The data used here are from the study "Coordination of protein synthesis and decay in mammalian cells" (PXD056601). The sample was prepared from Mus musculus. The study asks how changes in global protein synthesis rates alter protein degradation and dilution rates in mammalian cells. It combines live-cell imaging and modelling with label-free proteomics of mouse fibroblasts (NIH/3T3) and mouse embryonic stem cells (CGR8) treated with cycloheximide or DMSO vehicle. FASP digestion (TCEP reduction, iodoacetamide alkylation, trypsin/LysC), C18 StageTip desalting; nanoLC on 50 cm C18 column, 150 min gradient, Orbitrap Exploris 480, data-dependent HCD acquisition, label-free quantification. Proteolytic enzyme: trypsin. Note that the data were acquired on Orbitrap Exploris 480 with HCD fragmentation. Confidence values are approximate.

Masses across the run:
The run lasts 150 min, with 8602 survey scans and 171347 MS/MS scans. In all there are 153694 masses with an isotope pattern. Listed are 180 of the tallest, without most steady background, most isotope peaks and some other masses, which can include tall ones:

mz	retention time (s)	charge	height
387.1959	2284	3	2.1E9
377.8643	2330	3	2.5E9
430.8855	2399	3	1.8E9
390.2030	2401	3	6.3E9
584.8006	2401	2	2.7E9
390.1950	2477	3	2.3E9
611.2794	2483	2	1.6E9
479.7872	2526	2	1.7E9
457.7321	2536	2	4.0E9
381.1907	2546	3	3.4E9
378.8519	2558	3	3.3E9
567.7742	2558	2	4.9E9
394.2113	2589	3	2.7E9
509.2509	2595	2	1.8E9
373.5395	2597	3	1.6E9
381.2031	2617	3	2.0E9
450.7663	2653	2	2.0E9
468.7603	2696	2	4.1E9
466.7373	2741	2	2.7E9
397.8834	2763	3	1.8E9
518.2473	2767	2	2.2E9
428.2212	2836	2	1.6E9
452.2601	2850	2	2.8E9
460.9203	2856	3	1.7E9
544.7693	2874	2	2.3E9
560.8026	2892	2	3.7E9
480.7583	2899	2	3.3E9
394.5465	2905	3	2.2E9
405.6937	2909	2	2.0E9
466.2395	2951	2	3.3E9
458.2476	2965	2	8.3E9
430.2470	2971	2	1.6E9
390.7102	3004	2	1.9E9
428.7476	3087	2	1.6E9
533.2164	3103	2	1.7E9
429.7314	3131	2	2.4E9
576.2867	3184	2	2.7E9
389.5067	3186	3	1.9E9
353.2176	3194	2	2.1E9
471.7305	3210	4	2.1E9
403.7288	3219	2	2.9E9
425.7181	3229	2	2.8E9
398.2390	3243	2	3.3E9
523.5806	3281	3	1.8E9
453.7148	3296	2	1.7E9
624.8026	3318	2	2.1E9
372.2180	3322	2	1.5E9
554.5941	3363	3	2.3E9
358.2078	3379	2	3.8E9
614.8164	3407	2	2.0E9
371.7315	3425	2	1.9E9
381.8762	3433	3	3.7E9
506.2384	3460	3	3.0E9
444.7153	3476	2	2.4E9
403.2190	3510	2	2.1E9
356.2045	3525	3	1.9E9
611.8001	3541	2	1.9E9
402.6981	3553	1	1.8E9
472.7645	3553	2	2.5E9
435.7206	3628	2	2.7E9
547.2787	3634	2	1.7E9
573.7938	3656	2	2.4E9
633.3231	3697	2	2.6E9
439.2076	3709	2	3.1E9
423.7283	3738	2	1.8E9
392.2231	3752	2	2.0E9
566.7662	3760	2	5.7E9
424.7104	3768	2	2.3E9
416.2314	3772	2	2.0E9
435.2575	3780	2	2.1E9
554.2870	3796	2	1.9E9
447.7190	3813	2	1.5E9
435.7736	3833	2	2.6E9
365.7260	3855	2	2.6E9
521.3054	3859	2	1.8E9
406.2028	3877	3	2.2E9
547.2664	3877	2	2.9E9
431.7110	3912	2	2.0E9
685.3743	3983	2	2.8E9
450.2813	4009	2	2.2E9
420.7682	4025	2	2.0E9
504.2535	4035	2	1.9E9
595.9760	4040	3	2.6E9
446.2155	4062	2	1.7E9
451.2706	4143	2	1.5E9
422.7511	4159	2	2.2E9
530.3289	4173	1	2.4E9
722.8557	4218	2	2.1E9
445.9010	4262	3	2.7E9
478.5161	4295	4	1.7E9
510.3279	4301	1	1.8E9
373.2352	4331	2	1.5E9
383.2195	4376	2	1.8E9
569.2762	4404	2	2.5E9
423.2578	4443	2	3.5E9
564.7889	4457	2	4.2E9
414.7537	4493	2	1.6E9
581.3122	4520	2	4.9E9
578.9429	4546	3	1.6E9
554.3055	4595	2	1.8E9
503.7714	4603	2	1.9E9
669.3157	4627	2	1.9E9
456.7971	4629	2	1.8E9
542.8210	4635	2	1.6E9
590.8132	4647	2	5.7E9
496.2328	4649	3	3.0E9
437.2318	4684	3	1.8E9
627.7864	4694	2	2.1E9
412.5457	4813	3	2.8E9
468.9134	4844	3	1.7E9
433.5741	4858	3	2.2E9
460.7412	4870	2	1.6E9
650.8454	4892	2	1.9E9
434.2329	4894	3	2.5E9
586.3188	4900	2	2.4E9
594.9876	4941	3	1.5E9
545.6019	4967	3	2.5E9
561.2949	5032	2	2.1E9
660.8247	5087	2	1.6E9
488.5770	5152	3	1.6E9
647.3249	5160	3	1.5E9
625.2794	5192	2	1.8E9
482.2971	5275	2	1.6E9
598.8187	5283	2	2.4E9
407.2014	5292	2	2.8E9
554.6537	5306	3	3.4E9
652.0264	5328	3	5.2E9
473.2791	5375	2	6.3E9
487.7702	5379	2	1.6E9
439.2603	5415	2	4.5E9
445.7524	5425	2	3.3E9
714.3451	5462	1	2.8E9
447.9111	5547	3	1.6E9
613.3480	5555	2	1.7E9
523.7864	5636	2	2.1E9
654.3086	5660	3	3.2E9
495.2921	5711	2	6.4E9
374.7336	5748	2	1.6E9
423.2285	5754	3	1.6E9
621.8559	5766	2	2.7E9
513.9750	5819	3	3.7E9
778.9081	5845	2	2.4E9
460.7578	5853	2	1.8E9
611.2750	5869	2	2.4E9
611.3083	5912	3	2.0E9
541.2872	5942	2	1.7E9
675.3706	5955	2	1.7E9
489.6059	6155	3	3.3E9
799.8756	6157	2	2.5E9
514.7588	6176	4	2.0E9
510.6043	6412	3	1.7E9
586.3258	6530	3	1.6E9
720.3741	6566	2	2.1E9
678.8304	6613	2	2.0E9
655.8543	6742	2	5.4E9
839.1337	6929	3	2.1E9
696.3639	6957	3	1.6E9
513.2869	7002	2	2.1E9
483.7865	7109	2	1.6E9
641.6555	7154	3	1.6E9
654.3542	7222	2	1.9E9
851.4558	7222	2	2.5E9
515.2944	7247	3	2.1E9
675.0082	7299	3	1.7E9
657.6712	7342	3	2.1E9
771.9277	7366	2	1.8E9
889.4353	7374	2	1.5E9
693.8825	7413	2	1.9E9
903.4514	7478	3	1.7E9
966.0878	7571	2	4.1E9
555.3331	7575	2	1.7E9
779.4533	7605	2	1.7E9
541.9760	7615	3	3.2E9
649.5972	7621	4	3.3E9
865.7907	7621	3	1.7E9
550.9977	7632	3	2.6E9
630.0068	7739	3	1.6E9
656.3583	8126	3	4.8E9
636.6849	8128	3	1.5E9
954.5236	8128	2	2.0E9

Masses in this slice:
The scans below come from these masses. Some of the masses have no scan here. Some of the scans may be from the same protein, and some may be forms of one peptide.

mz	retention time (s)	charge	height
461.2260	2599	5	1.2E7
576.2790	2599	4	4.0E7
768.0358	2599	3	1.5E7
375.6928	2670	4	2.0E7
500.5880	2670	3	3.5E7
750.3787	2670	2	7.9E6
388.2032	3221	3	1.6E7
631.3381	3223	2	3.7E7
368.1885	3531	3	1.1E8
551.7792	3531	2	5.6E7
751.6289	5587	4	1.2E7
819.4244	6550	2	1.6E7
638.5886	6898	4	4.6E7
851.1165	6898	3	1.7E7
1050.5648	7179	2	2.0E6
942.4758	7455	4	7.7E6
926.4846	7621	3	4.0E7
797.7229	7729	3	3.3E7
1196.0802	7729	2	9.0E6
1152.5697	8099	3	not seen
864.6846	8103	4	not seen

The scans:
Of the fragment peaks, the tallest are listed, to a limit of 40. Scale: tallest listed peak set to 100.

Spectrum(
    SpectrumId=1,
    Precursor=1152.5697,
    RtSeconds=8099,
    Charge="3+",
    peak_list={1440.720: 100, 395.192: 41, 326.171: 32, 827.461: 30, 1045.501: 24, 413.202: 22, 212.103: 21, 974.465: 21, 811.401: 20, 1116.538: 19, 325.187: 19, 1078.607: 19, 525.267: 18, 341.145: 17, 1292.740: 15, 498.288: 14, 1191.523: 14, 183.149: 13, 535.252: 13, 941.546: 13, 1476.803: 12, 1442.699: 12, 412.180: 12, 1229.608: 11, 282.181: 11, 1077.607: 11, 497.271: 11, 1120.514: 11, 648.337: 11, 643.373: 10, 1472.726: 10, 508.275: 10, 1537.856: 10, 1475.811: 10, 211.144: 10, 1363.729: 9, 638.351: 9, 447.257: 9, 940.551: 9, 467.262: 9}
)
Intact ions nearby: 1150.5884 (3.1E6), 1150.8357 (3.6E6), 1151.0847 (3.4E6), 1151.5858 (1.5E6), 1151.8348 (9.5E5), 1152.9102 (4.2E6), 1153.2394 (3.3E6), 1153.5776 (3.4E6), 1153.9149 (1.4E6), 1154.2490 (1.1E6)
Peaks accounted for: b3-H2O 282.181, IPN internal 325.187, PLD internal 326.171, PLDS internal 413.202, PNLAA internal 467.262, b5 498.288, y4 535.252, y5 648.337, y6 811.401, y7 974.465, y8 1045.501, y9 1116.538, y12 1440.720, b14-H2O 1472.726
Top candidate: LSVPTYGLQC(cam)TQAAPLDSIPNLAAYYIDC(cam)IK - high, 90%
Protein: Fatty acid synthase (Fasn, P19096)

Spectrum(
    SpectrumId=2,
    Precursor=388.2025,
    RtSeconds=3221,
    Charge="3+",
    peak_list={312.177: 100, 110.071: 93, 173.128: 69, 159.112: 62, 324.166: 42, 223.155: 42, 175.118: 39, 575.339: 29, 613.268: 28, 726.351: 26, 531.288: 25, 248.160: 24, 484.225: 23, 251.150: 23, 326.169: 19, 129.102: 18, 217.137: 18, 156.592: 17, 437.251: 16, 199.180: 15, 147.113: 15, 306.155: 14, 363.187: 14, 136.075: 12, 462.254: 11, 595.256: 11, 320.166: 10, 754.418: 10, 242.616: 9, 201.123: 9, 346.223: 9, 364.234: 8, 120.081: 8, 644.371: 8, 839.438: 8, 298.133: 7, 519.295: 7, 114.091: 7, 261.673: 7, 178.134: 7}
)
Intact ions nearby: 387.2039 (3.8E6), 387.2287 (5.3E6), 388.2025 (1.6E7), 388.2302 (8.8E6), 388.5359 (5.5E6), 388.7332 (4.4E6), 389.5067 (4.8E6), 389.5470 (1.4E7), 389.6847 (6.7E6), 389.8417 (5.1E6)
Peaks accounted for: H immonium 110.071, y2²⁺ 156.592, a2 159.112, y1 175.118, HI-CO internal 223.155, y4²⁺ 242.616, HI internal 251.150, y5-H2O²⁺ 298.133, b3-H2O 306.155, y2 312.177, b3 324.166, y8³⁺ 326.169, HII internal 364.234, b4 437.251, y4 484.225, y5-H2O 595.256, y5 613.268, y6 726.351, y7 839.438
Top candidate: SVHIIEGDHR - very high, 99%
Protein: Fatty acid synthase (Fasn, P19096)

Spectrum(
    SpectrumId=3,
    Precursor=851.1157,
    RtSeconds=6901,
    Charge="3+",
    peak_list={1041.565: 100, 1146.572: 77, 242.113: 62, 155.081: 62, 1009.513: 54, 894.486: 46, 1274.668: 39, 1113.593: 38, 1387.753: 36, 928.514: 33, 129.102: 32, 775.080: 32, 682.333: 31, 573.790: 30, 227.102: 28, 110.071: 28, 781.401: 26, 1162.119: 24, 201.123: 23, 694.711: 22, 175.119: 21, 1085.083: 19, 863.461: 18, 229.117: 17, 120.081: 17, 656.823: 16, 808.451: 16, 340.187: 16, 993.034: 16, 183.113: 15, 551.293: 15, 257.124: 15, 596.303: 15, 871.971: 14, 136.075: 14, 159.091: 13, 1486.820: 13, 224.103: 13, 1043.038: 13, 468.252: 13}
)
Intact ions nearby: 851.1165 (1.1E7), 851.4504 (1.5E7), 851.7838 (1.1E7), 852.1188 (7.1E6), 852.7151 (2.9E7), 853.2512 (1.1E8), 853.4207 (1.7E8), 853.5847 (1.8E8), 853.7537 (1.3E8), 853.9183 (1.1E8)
Peaks accounted for: H immonium 110.071, Y immonium 136.075, PG internal 155.081, y1 175.119, a2 201.123, PGS-H2O internal 224.103, PE internal 227.102, b2 229.117, PGS internal 242.113, QQ internal 257.124, PEL internal 340.187, y4 551.293, y9²⁺ 573.790, PELQQ internal 596.303, y5 682.333, y20³⁺ 775.080, y6 781.401, y14-NH3²⁺ 863.461, y14²⁺ 871.971, y7 894.486, y15²⁺ 928.514, y16²⁺ 993.034, y8 1009.513, y17²⁺ 1041.565, y18²⁺ 1085.083, y19²⁺ 1113.593, y9 1146.572, y20²⁺ 1162.119, y10 1274.668, y11 1387.753, y12 1486.820
Top candidate: LDPGSPELQQVLKHDLVMNVYR - very high, 99%
Protein: Fatty acid synthase (Fasn, P19096)

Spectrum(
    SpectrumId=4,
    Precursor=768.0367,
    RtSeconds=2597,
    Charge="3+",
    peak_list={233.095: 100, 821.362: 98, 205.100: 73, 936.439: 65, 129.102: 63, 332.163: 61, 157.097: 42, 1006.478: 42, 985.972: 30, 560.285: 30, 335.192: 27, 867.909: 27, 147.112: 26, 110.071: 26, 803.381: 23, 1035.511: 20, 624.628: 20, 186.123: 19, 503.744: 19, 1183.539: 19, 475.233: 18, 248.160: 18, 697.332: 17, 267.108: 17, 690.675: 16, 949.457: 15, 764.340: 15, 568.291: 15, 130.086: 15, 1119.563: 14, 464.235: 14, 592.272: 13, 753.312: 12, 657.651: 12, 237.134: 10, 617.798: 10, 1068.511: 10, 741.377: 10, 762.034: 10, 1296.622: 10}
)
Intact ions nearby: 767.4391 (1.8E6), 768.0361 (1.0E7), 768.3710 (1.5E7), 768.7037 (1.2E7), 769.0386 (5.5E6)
Peaks accounted for: H immonium 110.071, y1-H2O 129.102, y1-NH3 130.086, y1 147.112, GK internal 186.123, a2 205.100, b2 233.095, VH internal 237.134, y2 248.160, HE internal 267.108, b3 332.163, y3 335.192, y4 464.235, y9²⁺ 475.233, y10²⁺ 503.744, y11²⁺ 560.285, b5 568.291, b10²⁺ 592.272, y12²⁺ 617.798, y18³⁺ 657.651, y19³⁺ 690.675, b6 697.332, b13²⁺ 741.377, parent-H2O³⁺ 762.034, y7 764.340, y15²⁺ 803.381, y8 821.362, y16²⁺ 867.909, y17²⁺ 936.439, y9 949.457, y18²⁺ 985.972, y10 1006.478, y19²⁺ 1035.511, b9 1068.511, y11 1119.563, b10 1183.539, b11 1296.622
Top candidate: TMVVHEKQDDLGKGGNEESTK - very high, 99%
Protein: Superoxide dismutase [Cu-Zn] (Sod1, P08228)

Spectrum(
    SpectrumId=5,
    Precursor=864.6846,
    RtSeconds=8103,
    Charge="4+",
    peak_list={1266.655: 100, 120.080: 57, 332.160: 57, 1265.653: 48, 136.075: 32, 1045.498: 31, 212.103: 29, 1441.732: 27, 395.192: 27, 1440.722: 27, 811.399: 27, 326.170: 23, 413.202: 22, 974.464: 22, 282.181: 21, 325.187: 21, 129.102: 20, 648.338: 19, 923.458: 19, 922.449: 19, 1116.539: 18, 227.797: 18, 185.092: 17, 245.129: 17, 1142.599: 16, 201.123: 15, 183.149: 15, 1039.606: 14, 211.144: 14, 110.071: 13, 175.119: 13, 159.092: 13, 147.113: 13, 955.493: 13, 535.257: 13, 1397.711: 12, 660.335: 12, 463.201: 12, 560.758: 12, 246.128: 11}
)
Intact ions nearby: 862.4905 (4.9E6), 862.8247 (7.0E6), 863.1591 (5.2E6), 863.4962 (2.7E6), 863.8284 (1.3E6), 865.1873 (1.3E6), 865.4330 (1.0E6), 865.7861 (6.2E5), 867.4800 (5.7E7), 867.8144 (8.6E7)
The same neutral mass as scan 1, at another charge and at about the same time. The peaks in common include scan 1's y4, y5, y6, y7, y8, y9 and y12.
Peaks accounted for: y1-H2O 129.102, Y immonium 136.075, y1 147.113, b2 201.123, b3-H2O 282.181, IPN internal 325.187, PLD internal 326.170, PLDS internal 413.202, y4 535.257, y5 648.338, PTYGLQ internal 660.335, y6 811.399, y7 974.464, y8 1045.498, y9 1116.539, y12 1440.722, y12 M+1 1441.732
Top candidate: LSVPTYGLQC(cam)TQAAPLDSIPNLAAYYIDC(cam)IK - high, 90%
Protein: Fatty acid synthase (Fasn, P19096)

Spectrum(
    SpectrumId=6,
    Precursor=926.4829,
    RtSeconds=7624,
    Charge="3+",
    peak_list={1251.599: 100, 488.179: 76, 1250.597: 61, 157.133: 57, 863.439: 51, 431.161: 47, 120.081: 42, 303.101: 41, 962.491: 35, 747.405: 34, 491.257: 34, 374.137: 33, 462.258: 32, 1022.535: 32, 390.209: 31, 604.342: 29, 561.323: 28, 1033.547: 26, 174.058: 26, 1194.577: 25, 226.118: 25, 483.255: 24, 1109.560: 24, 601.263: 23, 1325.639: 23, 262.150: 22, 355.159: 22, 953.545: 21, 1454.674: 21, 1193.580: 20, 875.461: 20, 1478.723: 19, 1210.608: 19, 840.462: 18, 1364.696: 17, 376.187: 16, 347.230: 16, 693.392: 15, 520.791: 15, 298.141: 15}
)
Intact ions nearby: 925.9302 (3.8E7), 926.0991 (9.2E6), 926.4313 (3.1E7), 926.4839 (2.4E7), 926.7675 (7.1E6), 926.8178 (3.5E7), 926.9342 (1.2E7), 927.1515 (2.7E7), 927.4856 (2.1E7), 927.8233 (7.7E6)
Peaks accounted for: F immonium 120.081, a2 157.133, y3 347.230, PQE internal 355.159, y4 462.258, PQEK internal 483.255, y5 561.323, b11-NH3²⁺ 604.342, PQEKPI internal 693.392, y6 747.405, y7 875.461, y8 1022.535, y9 1109.560, y10-NH3 1193.580, y10-NH3 M+1 1194.577, y10 1210.608, y11 1325.639, y12 1454.674
Top candidate: AIPQEKPIFLSVEDTSFQWVDSLK - high, 90%
Protein: Fatty acid synthase (Fasn, P19096)

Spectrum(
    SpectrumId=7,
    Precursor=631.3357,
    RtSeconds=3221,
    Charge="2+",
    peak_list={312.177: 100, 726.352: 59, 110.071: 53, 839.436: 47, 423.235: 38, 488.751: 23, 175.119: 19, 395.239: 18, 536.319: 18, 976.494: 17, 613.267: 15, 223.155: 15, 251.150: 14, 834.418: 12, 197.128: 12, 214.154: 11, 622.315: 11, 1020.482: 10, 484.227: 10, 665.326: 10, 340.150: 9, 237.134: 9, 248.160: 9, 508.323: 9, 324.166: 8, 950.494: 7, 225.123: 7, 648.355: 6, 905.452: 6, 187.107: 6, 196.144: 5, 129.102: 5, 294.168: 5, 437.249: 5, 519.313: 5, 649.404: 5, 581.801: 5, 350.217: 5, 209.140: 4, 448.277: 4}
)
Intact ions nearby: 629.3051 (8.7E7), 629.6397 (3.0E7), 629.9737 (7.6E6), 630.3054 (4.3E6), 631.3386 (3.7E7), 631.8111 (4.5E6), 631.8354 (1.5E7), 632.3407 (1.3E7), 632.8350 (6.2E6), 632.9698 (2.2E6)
Relative to scan 2, the neutral mass is about 99.07 Da heavier. Recurring here: that scan's y1, y2, y4, y5, y6 and y7. Moved by the same mass: scan 2's b3 to 423.235 (b4 here), b4 to 536.319 (b5 here).
Peaks accounted for: H immonium 110.071, y1 175.119, b2 187.107, VH-CO internal 209.140, HI-CO internal 223.155, VH internal 237.134, HI internal 251.150, y2-H2O 294.168, y2 312.177, SVH internal 324.166, VHI internal 350.217, a4 395.239, b4 423.235, SVHI internal 437.249, y4 484.227, y8²⁺ 488.751, a5 508.323, b5 536.319, y10²⁺ 581.801, y5 613.267, b6 649.404, y6 726.352, y7 839.436, b9 950.494, y8 976.494
Top candidate: VSVHIIEGDHR - very high, 99%
Protein: Fatty acid synthase (Fasn, P19096)
Apparently also in the isolation window: QLDAGEEATVTK, 2+, precursor 631.31. Ions: y2 248.160, y4 448.277, y5 519.313, y6 648.355, y8 834.418, y9 905.452, y10 1020.482

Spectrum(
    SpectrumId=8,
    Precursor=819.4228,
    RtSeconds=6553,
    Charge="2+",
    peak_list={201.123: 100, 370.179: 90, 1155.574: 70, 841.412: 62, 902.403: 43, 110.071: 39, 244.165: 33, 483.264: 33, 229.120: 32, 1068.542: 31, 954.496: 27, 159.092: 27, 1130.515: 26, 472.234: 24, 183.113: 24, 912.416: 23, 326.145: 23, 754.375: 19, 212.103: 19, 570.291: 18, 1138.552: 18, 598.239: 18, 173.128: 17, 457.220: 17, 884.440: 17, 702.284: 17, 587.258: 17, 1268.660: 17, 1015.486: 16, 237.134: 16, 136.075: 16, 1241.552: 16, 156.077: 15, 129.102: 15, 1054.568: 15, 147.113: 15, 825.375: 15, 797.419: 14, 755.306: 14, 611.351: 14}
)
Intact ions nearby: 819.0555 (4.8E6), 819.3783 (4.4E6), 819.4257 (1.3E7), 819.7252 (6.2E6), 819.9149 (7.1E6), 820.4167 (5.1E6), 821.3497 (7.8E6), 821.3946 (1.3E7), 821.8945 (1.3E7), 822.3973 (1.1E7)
Peaks accounted for: H immonium 110.071, y1-H2O 129.102, y1 147.113, LS-CO internal 173.128, LS-H2O internal 183.113, LS internal 201.123, y2 244.165, TSH internal 326.145, b3 370.179, b4 483.264, b5 570.291, y7 754.375, b7 797.419, y8 841.412, b8 884.440, y9 954.496, y10 1068.542, y11-NH3 1138.552, y11 1155.574, y12 1268.660
Top candidate: C(pyrocam)ILLSNLSNTSHAPK - moderate, 70%
Protein: Fatty acid synthase (Fasn, P19096), if the peptide is right

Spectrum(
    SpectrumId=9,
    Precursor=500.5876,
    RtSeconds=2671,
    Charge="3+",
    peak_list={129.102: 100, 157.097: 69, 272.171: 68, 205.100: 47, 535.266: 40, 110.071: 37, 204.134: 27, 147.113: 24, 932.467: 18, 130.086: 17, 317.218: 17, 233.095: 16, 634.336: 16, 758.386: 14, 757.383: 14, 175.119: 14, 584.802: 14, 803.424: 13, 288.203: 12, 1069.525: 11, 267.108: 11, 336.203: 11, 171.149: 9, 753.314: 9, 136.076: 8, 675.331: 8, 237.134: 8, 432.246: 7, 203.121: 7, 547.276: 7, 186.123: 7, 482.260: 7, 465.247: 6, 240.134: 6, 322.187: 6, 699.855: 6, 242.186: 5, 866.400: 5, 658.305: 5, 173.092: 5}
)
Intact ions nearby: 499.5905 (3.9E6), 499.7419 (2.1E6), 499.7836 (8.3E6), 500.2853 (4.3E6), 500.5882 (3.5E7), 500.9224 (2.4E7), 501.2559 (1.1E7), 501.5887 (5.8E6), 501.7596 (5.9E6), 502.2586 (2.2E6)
Against scan 4, the neutral mass is about 802.35 Da lighter. Recurring here: scan 4's b2 and y1. Moved by the same mass, divided by the ion's charge: that scan's y10 to 204.134 (y2 here), y11 to 317.218 (y3 here), y17²⁺ to 535.266 (y9²⁺ here), y18²⁺ to 584.802 (y10²⁺ here), y19²⁺ to 634.336 (y11²⁺ here).
Peaks accounted for: H immonium 110.071, y1-H2O 129.102, y1-NH3 130.086, y1 147.113, y2-H2O 186.123, y2 204.134, a2 205.100, b2 233.095, VH internal 237.134, HE internal 267.108, y3 317.218, VVH internal 336.203, y4 432.246, VVHE internal 465.247, y9²⁺ 535.266, y5 547.276, y10²⁺ 584.802, y11²⁺ 634.336, y6-NH3 658.305, y6 675.331, y12²⁺ 699.855, y7 803.424, y8 932.467, y9 1069.525
Top candidate: TMVVHEKQDDLGK - very high, 99%
Protein: Superoxide dismutase [Cu-Zn] (Sod1, P08228)

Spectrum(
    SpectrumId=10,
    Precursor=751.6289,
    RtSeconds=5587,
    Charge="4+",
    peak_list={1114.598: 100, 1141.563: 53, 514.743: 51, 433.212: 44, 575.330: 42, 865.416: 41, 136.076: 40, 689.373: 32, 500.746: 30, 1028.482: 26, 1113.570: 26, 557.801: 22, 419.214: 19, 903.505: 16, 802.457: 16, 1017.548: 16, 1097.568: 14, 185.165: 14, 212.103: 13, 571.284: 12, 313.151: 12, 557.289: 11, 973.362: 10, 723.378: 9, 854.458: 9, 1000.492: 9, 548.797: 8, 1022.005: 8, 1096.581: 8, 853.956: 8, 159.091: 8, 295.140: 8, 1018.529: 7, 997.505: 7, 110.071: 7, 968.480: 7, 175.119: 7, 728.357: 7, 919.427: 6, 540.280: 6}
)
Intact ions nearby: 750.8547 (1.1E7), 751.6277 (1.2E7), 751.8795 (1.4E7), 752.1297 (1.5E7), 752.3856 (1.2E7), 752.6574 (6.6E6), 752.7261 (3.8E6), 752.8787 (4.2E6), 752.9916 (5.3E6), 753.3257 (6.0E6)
Peaks accounted for: H immonium 110.071, y1 175.119, y10-NH3²⁺ 540.280, y16²⁺ 853.956, y16²⁺ M+1 854.458, y9 997.505, y10 1096.581
Top candidate: GHLNSTNC(cam)AITQPLTGELVVEHSDAAIR - low, 60%
Protein: Vacuolar protein sorting-associated protein 26C (Vps26c, O35075), if the peptide is right
Apparently also in the isolation window: VIEDRDHYIPNTLNPVFGR, 3+, precursor 752.39. Ions: y5 575.330, y6 689.373, b6 728.357, y7 802.457, b7 865.416, y8 903.505, y9 1017.548, b8 1028.482, y10 1114.598, b9 1141.563

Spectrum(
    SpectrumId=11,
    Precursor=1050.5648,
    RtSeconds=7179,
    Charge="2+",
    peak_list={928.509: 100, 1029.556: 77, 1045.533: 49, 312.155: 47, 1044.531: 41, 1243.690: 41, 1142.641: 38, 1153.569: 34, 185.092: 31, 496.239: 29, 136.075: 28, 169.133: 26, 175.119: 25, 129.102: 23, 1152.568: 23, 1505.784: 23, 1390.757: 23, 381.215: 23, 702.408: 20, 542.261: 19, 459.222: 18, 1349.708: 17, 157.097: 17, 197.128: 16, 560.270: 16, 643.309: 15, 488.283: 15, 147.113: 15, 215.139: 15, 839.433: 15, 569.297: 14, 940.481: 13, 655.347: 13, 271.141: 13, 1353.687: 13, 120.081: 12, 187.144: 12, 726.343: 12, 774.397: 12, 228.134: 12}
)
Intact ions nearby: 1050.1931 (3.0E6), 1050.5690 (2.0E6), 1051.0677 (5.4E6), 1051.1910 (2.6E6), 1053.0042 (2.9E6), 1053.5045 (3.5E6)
Peaks accounted for: F immonium 120.081, y1-H2O 129.102, y1 147.113, PS-CO internal 157.097, PS internal 185.092, a2 187.144, b2-H2O 197.128, b2 215.139, PVD internal 312.155, b4-H2O 381.215, PVDF internal 459.222, y4 488.283, PSPVD internal 496.239, PVDFT internal 560.270, PSPVDF internal 643.309, y6 702.408, b8-H2O 839.433, y8 928.509, b9-H2O 940.481, y9 1029.556, y10 1142.641, y11 1243.690, y12 1390.757, y13 1505.784
Top candidate: LTPSPVDFTITPETLQNVK - very high, 99%
Protein: Vacuolar protein sorting-associated protein 26C (Vps26c, O35075)

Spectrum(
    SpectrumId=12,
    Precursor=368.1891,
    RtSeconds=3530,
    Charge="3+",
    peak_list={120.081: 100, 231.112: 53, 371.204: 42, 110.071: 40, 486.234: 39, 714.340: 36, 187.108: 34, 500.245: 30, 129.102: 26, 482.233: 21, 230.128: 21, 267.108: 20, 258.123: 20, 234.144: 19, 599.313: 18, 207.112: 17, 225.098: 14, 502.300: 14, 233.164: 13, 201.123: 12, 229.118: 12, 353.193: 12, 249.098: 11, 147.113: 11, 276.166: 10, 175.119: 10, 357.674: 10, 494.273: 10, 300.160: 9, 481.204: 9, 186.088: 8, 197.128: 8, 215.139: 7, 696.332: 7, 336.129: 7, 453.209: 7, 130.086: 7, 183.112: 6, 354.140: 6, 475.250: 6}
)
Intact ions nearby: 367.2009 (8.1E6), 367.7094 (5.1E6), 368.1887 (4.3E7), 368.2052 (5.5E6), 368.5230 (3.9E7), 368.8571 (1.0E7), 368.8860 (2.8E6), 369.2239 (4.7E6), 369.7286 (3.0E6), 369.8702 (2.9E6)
Peaks accounted for: H immonium 110.071, F immonium 120.081, y1-H2O 129.102, y1-NH3 130.086, y1 147.113, LD-CO internal 201.123, HS internal 225.098, LD internal 229.118, y2 234.144, EH-H2O internal 249.098, b2-H2O 258.123, EH internal 267.108, y5²⁺ 300.160, EHS-H2O internal 336.129, y3-H2O 353.193, EHS internal 354.140, y6²⁺ 357.674, y3 371.204, VEHS internal 453.209, DVEH internal 481.204, y4-H2O 482.233, b4-H2O 486.234, y4 500.245, y5 599.313, y6-H2O 696.332, y6 714.340
Top candidate: QFLDVEHSK - very high, 99%
Protein: Fatty acid synthase (Fasn, P19096)

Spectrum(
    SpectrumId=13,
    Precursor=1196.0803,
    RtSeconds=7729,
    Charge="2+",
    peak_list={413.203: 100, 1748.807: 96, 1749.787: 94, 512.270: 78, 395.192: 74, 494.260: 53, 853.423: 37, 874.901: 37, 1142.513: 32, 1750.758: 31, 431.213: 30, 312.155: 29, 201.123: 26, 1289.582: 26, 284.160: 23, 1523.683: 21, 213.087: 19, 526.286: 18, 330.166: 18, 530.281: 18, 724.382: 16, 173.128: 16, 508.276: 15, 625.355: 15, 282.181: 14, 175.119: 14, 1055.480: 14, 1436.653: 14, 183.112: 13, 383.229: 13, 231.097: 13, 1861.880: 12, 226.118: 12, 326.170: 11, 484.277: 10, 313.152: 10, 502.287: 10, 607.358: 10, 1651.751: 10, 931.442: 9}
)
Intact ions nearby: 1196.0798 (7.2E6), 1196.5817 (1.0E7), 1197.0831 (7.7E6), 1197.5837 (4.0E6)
Peaks accounted for: TV-CO internal 173.128, y1 175.119, TV-H2O internal 183.112, TV internal 201.123, b2-H2O 213.087, PGA internal 226.118, b2 231.097, b3-H2O 312.155, PGAS internal 313.152, b3 330.166, b4-H2O 413.203, b4 431.213, a5 502.287, b5-H2O 512.270, b5 530.281, b6-H2O 625.355, y6 724.382, y7 853.423, y16²⁺ 874.901, y17²⁺ 931.442, y9 1055.480, y10 1142.513, y11 1289.582, y12 1436.653, y13 1523.683, y15 1651.751, y16 1748.807, y17 1861.880
Top candidate: ETVTVLPGASFFSSDESFAMIR - very high, 99%
Protein: Succinyl-CoA:3-ketoacid coenzyme A transferase 1, mitochondrial (Oxct1, Q9D0K2)

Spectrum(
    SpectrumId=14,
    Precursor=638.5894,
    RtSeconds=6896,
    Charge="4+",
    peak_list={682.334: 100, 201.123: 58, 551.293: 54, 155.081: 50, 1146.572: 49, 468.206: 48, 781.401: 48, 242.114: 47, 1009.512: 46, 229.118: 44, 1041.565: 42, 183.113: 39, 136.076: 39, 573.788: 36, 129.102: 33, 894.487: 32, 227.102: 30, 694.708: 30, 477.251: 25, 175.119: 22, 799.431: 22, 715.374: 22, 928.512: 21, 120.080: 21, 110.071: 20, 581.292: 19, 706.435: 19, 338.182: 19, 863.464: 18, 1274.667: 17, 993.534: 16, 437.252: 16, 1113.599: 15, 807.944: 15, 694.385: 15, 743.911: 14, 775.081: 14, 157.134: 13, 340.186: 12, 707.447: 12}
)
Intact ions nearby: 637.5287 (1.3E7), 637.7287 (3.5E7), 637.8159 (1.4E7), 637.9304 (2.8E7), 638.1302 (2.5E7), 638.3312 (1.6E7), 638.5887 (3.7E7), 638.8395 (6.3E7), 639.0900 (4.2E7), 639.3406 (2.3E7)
The same neutral mass as scan 3, in a different charge state and at about the same time. Recurring here: scan 3's y8, y9, y9²⁺, y10, y15²⁺, y17²⁺, y19²⁺ and y20³⁺.
Peaks accounted for: H immonium 110.071, Y immonium 136.076, PG internal 155.081, y1 175.119, a2 201.123, PE internal 227.102, b2 229.118, PGS internal 242.114, y2 338.182, PEL internal 340.186, y3 437.252, PGSPE internal 468.206, y4 551.293, y9²⁺ 573.788, PGSPEL internal 581.292, y5 682.334, y11²⁺ 694.385, y17³⁺ 694.708, y12²⁺ 743.911, y20³⁺ 775.081, y6 781.401, y13-NH3²⁺ 799.431, y13²⁺ 807.944, y14-NH3²⁺ 863.464, y7 894.487, y15²⁺ 928.512, y8 1009.512, y17²⁺ 1041.565, y19²⁺ 1113.599, y9 1146.572, y10 1274.667
Top candidate: LDPGSPELQQVLKHDLVMNVYR - very high, 99%
Protein: Fatty acid synthase (Fasn, P19096)

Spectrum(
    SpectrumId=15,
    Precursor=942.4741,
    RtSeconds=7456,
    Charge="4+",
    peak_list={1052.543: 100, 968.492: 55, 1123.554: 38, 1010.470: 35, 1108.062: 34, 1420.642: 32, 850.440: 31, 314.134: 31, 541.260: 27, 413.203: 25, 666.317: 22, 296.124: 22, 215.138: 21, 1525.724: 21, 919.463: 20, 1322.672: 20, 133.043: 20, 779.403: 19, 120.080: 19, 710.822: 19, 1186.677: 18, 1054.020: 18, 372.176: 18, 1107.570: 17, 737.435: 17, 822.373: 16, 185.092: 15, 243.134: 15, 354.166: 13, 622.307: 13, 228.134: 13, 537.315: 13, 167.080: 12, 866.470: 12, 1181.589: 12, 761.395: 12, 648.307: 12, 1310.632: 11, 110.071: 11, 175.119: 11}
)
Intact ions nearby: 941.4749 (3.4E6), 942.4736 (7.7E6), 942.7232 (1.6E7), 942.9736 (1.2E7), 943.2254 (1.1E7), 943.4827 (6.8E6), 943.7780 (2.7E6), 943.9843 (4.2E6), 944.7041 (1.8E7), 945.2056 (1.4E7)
Peaks accounted for: H immonium 110.071, F immonium 120.080, C(cam) immonium 133.043, PS-H2O internal 167.080, PS internal 185.092, TL internal 215.138, VQ internal 228.134, PSE-H2O internal 296.124, PSE internal 314.134, PSEV internal 413.203, y4 537.315, PSEVQ internal 541.260, b7-H2O 648.307, b7 666.317, y6 737.435, b8-H2O 761.395, b8 779.403, b9 850.440, y7 866.470, y16²⁺ 968.492, b10 1010.470, y8 1052.543, y19-H2O²⁺ 1107.570, y19-NH3²⁺ 1108.062, b11 1123.554, y9 1181.589, y10 1310.632, y23²⁺ 1322.672, y12 1525.724
Top candidate: GHALGETLAC(cam)LPSEVQPAPSLLSQEEWESLFSRK - high, 90%
Protein: Fatty acid synthase (Fasn, P19096)

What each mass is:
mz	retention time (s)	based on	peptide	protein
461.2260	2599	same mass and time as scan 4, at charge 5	TMVVHEKQDDLGKGGNEESTK	Sod1
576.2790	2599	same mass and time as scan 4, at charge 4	TMVVHEKQDDLGKGGNEESTK	Sod1
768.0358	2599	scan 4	TMVVHEKQDDLGKGGNEESTK	Sod1
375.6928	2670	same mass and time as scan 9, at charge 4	TMVVHEKQDDLGK	Sod1
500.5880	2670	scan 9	TMVVHEKQDDLGK	Sod1
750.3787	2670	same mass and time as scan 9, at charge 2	TMVVHEKQDDLGK	Sod1
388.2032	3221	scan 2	SVHIIEGDHR	Fasn
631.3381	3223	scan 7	VSVHIIEGDHR	Fasn
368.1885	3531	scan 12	QFLDVEHSK	Fasn
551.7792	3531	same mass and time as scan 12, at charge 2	QFLDVEHSK	Fasn
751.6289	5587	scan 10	GHLNSTNC(cam)AITQPLTGELVVEHSDAAIR (uncertain)	Vps26c, if the peptide is right
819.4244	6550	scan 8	C(pyrocam)ILLSNLSNTSHAPK (uncertain)	Fasn, if the peptide is right
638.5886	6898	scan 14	LDPGSPELQQVLKHDLVMNVYR	Fasn
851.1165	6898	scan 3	LDPGSPELQQVLKHDLVMNVYR	Fasn
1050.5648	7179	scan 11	LTPSPVDFTITPETLQNVK	Vps26c
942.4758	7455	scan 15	GHALGETLAC(cam)LPSEVQPAPSLLSQEEWESLFSRK	Fasn
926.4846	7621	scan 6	AIPQEKPIFLSVEDTSFQWVDSLK	Fasn
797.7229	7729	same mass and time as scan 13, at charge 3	ETVTVLPGASFFSSDESFAMIR	Oxct1
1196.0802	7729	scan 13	ETVTVLPGASFFSSDESFAMIR	Oxct1
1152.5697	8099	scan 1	LSVPTYGLQC(cam)TQAAPLDSIPNLAAYYIDC(cam)IK	Fasn
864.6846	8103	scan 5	LSVPTYGLQC(cam)TQAAPLDSIPNLAAYYIDC(cam)IK	Fasn

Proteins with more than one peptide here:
- Scans 1, 2, 3, 5, 6, 7, 12, 14 and 15: 7 peptides of Fatty acid synthase (Fasn, P19096). These scans cover residues 1345-1378, 1400-1423, 1479-1500, 2257-2287, 2367-2375 and 2465-2475 of its 2504 residues. Scan 8 may belong here too.
- Scans 4 and 9: 2 peptides of Superoxide dismutase [Cu-Zn] (Sod1, P08228). These scans cover residues 117-137 of its 154 residues.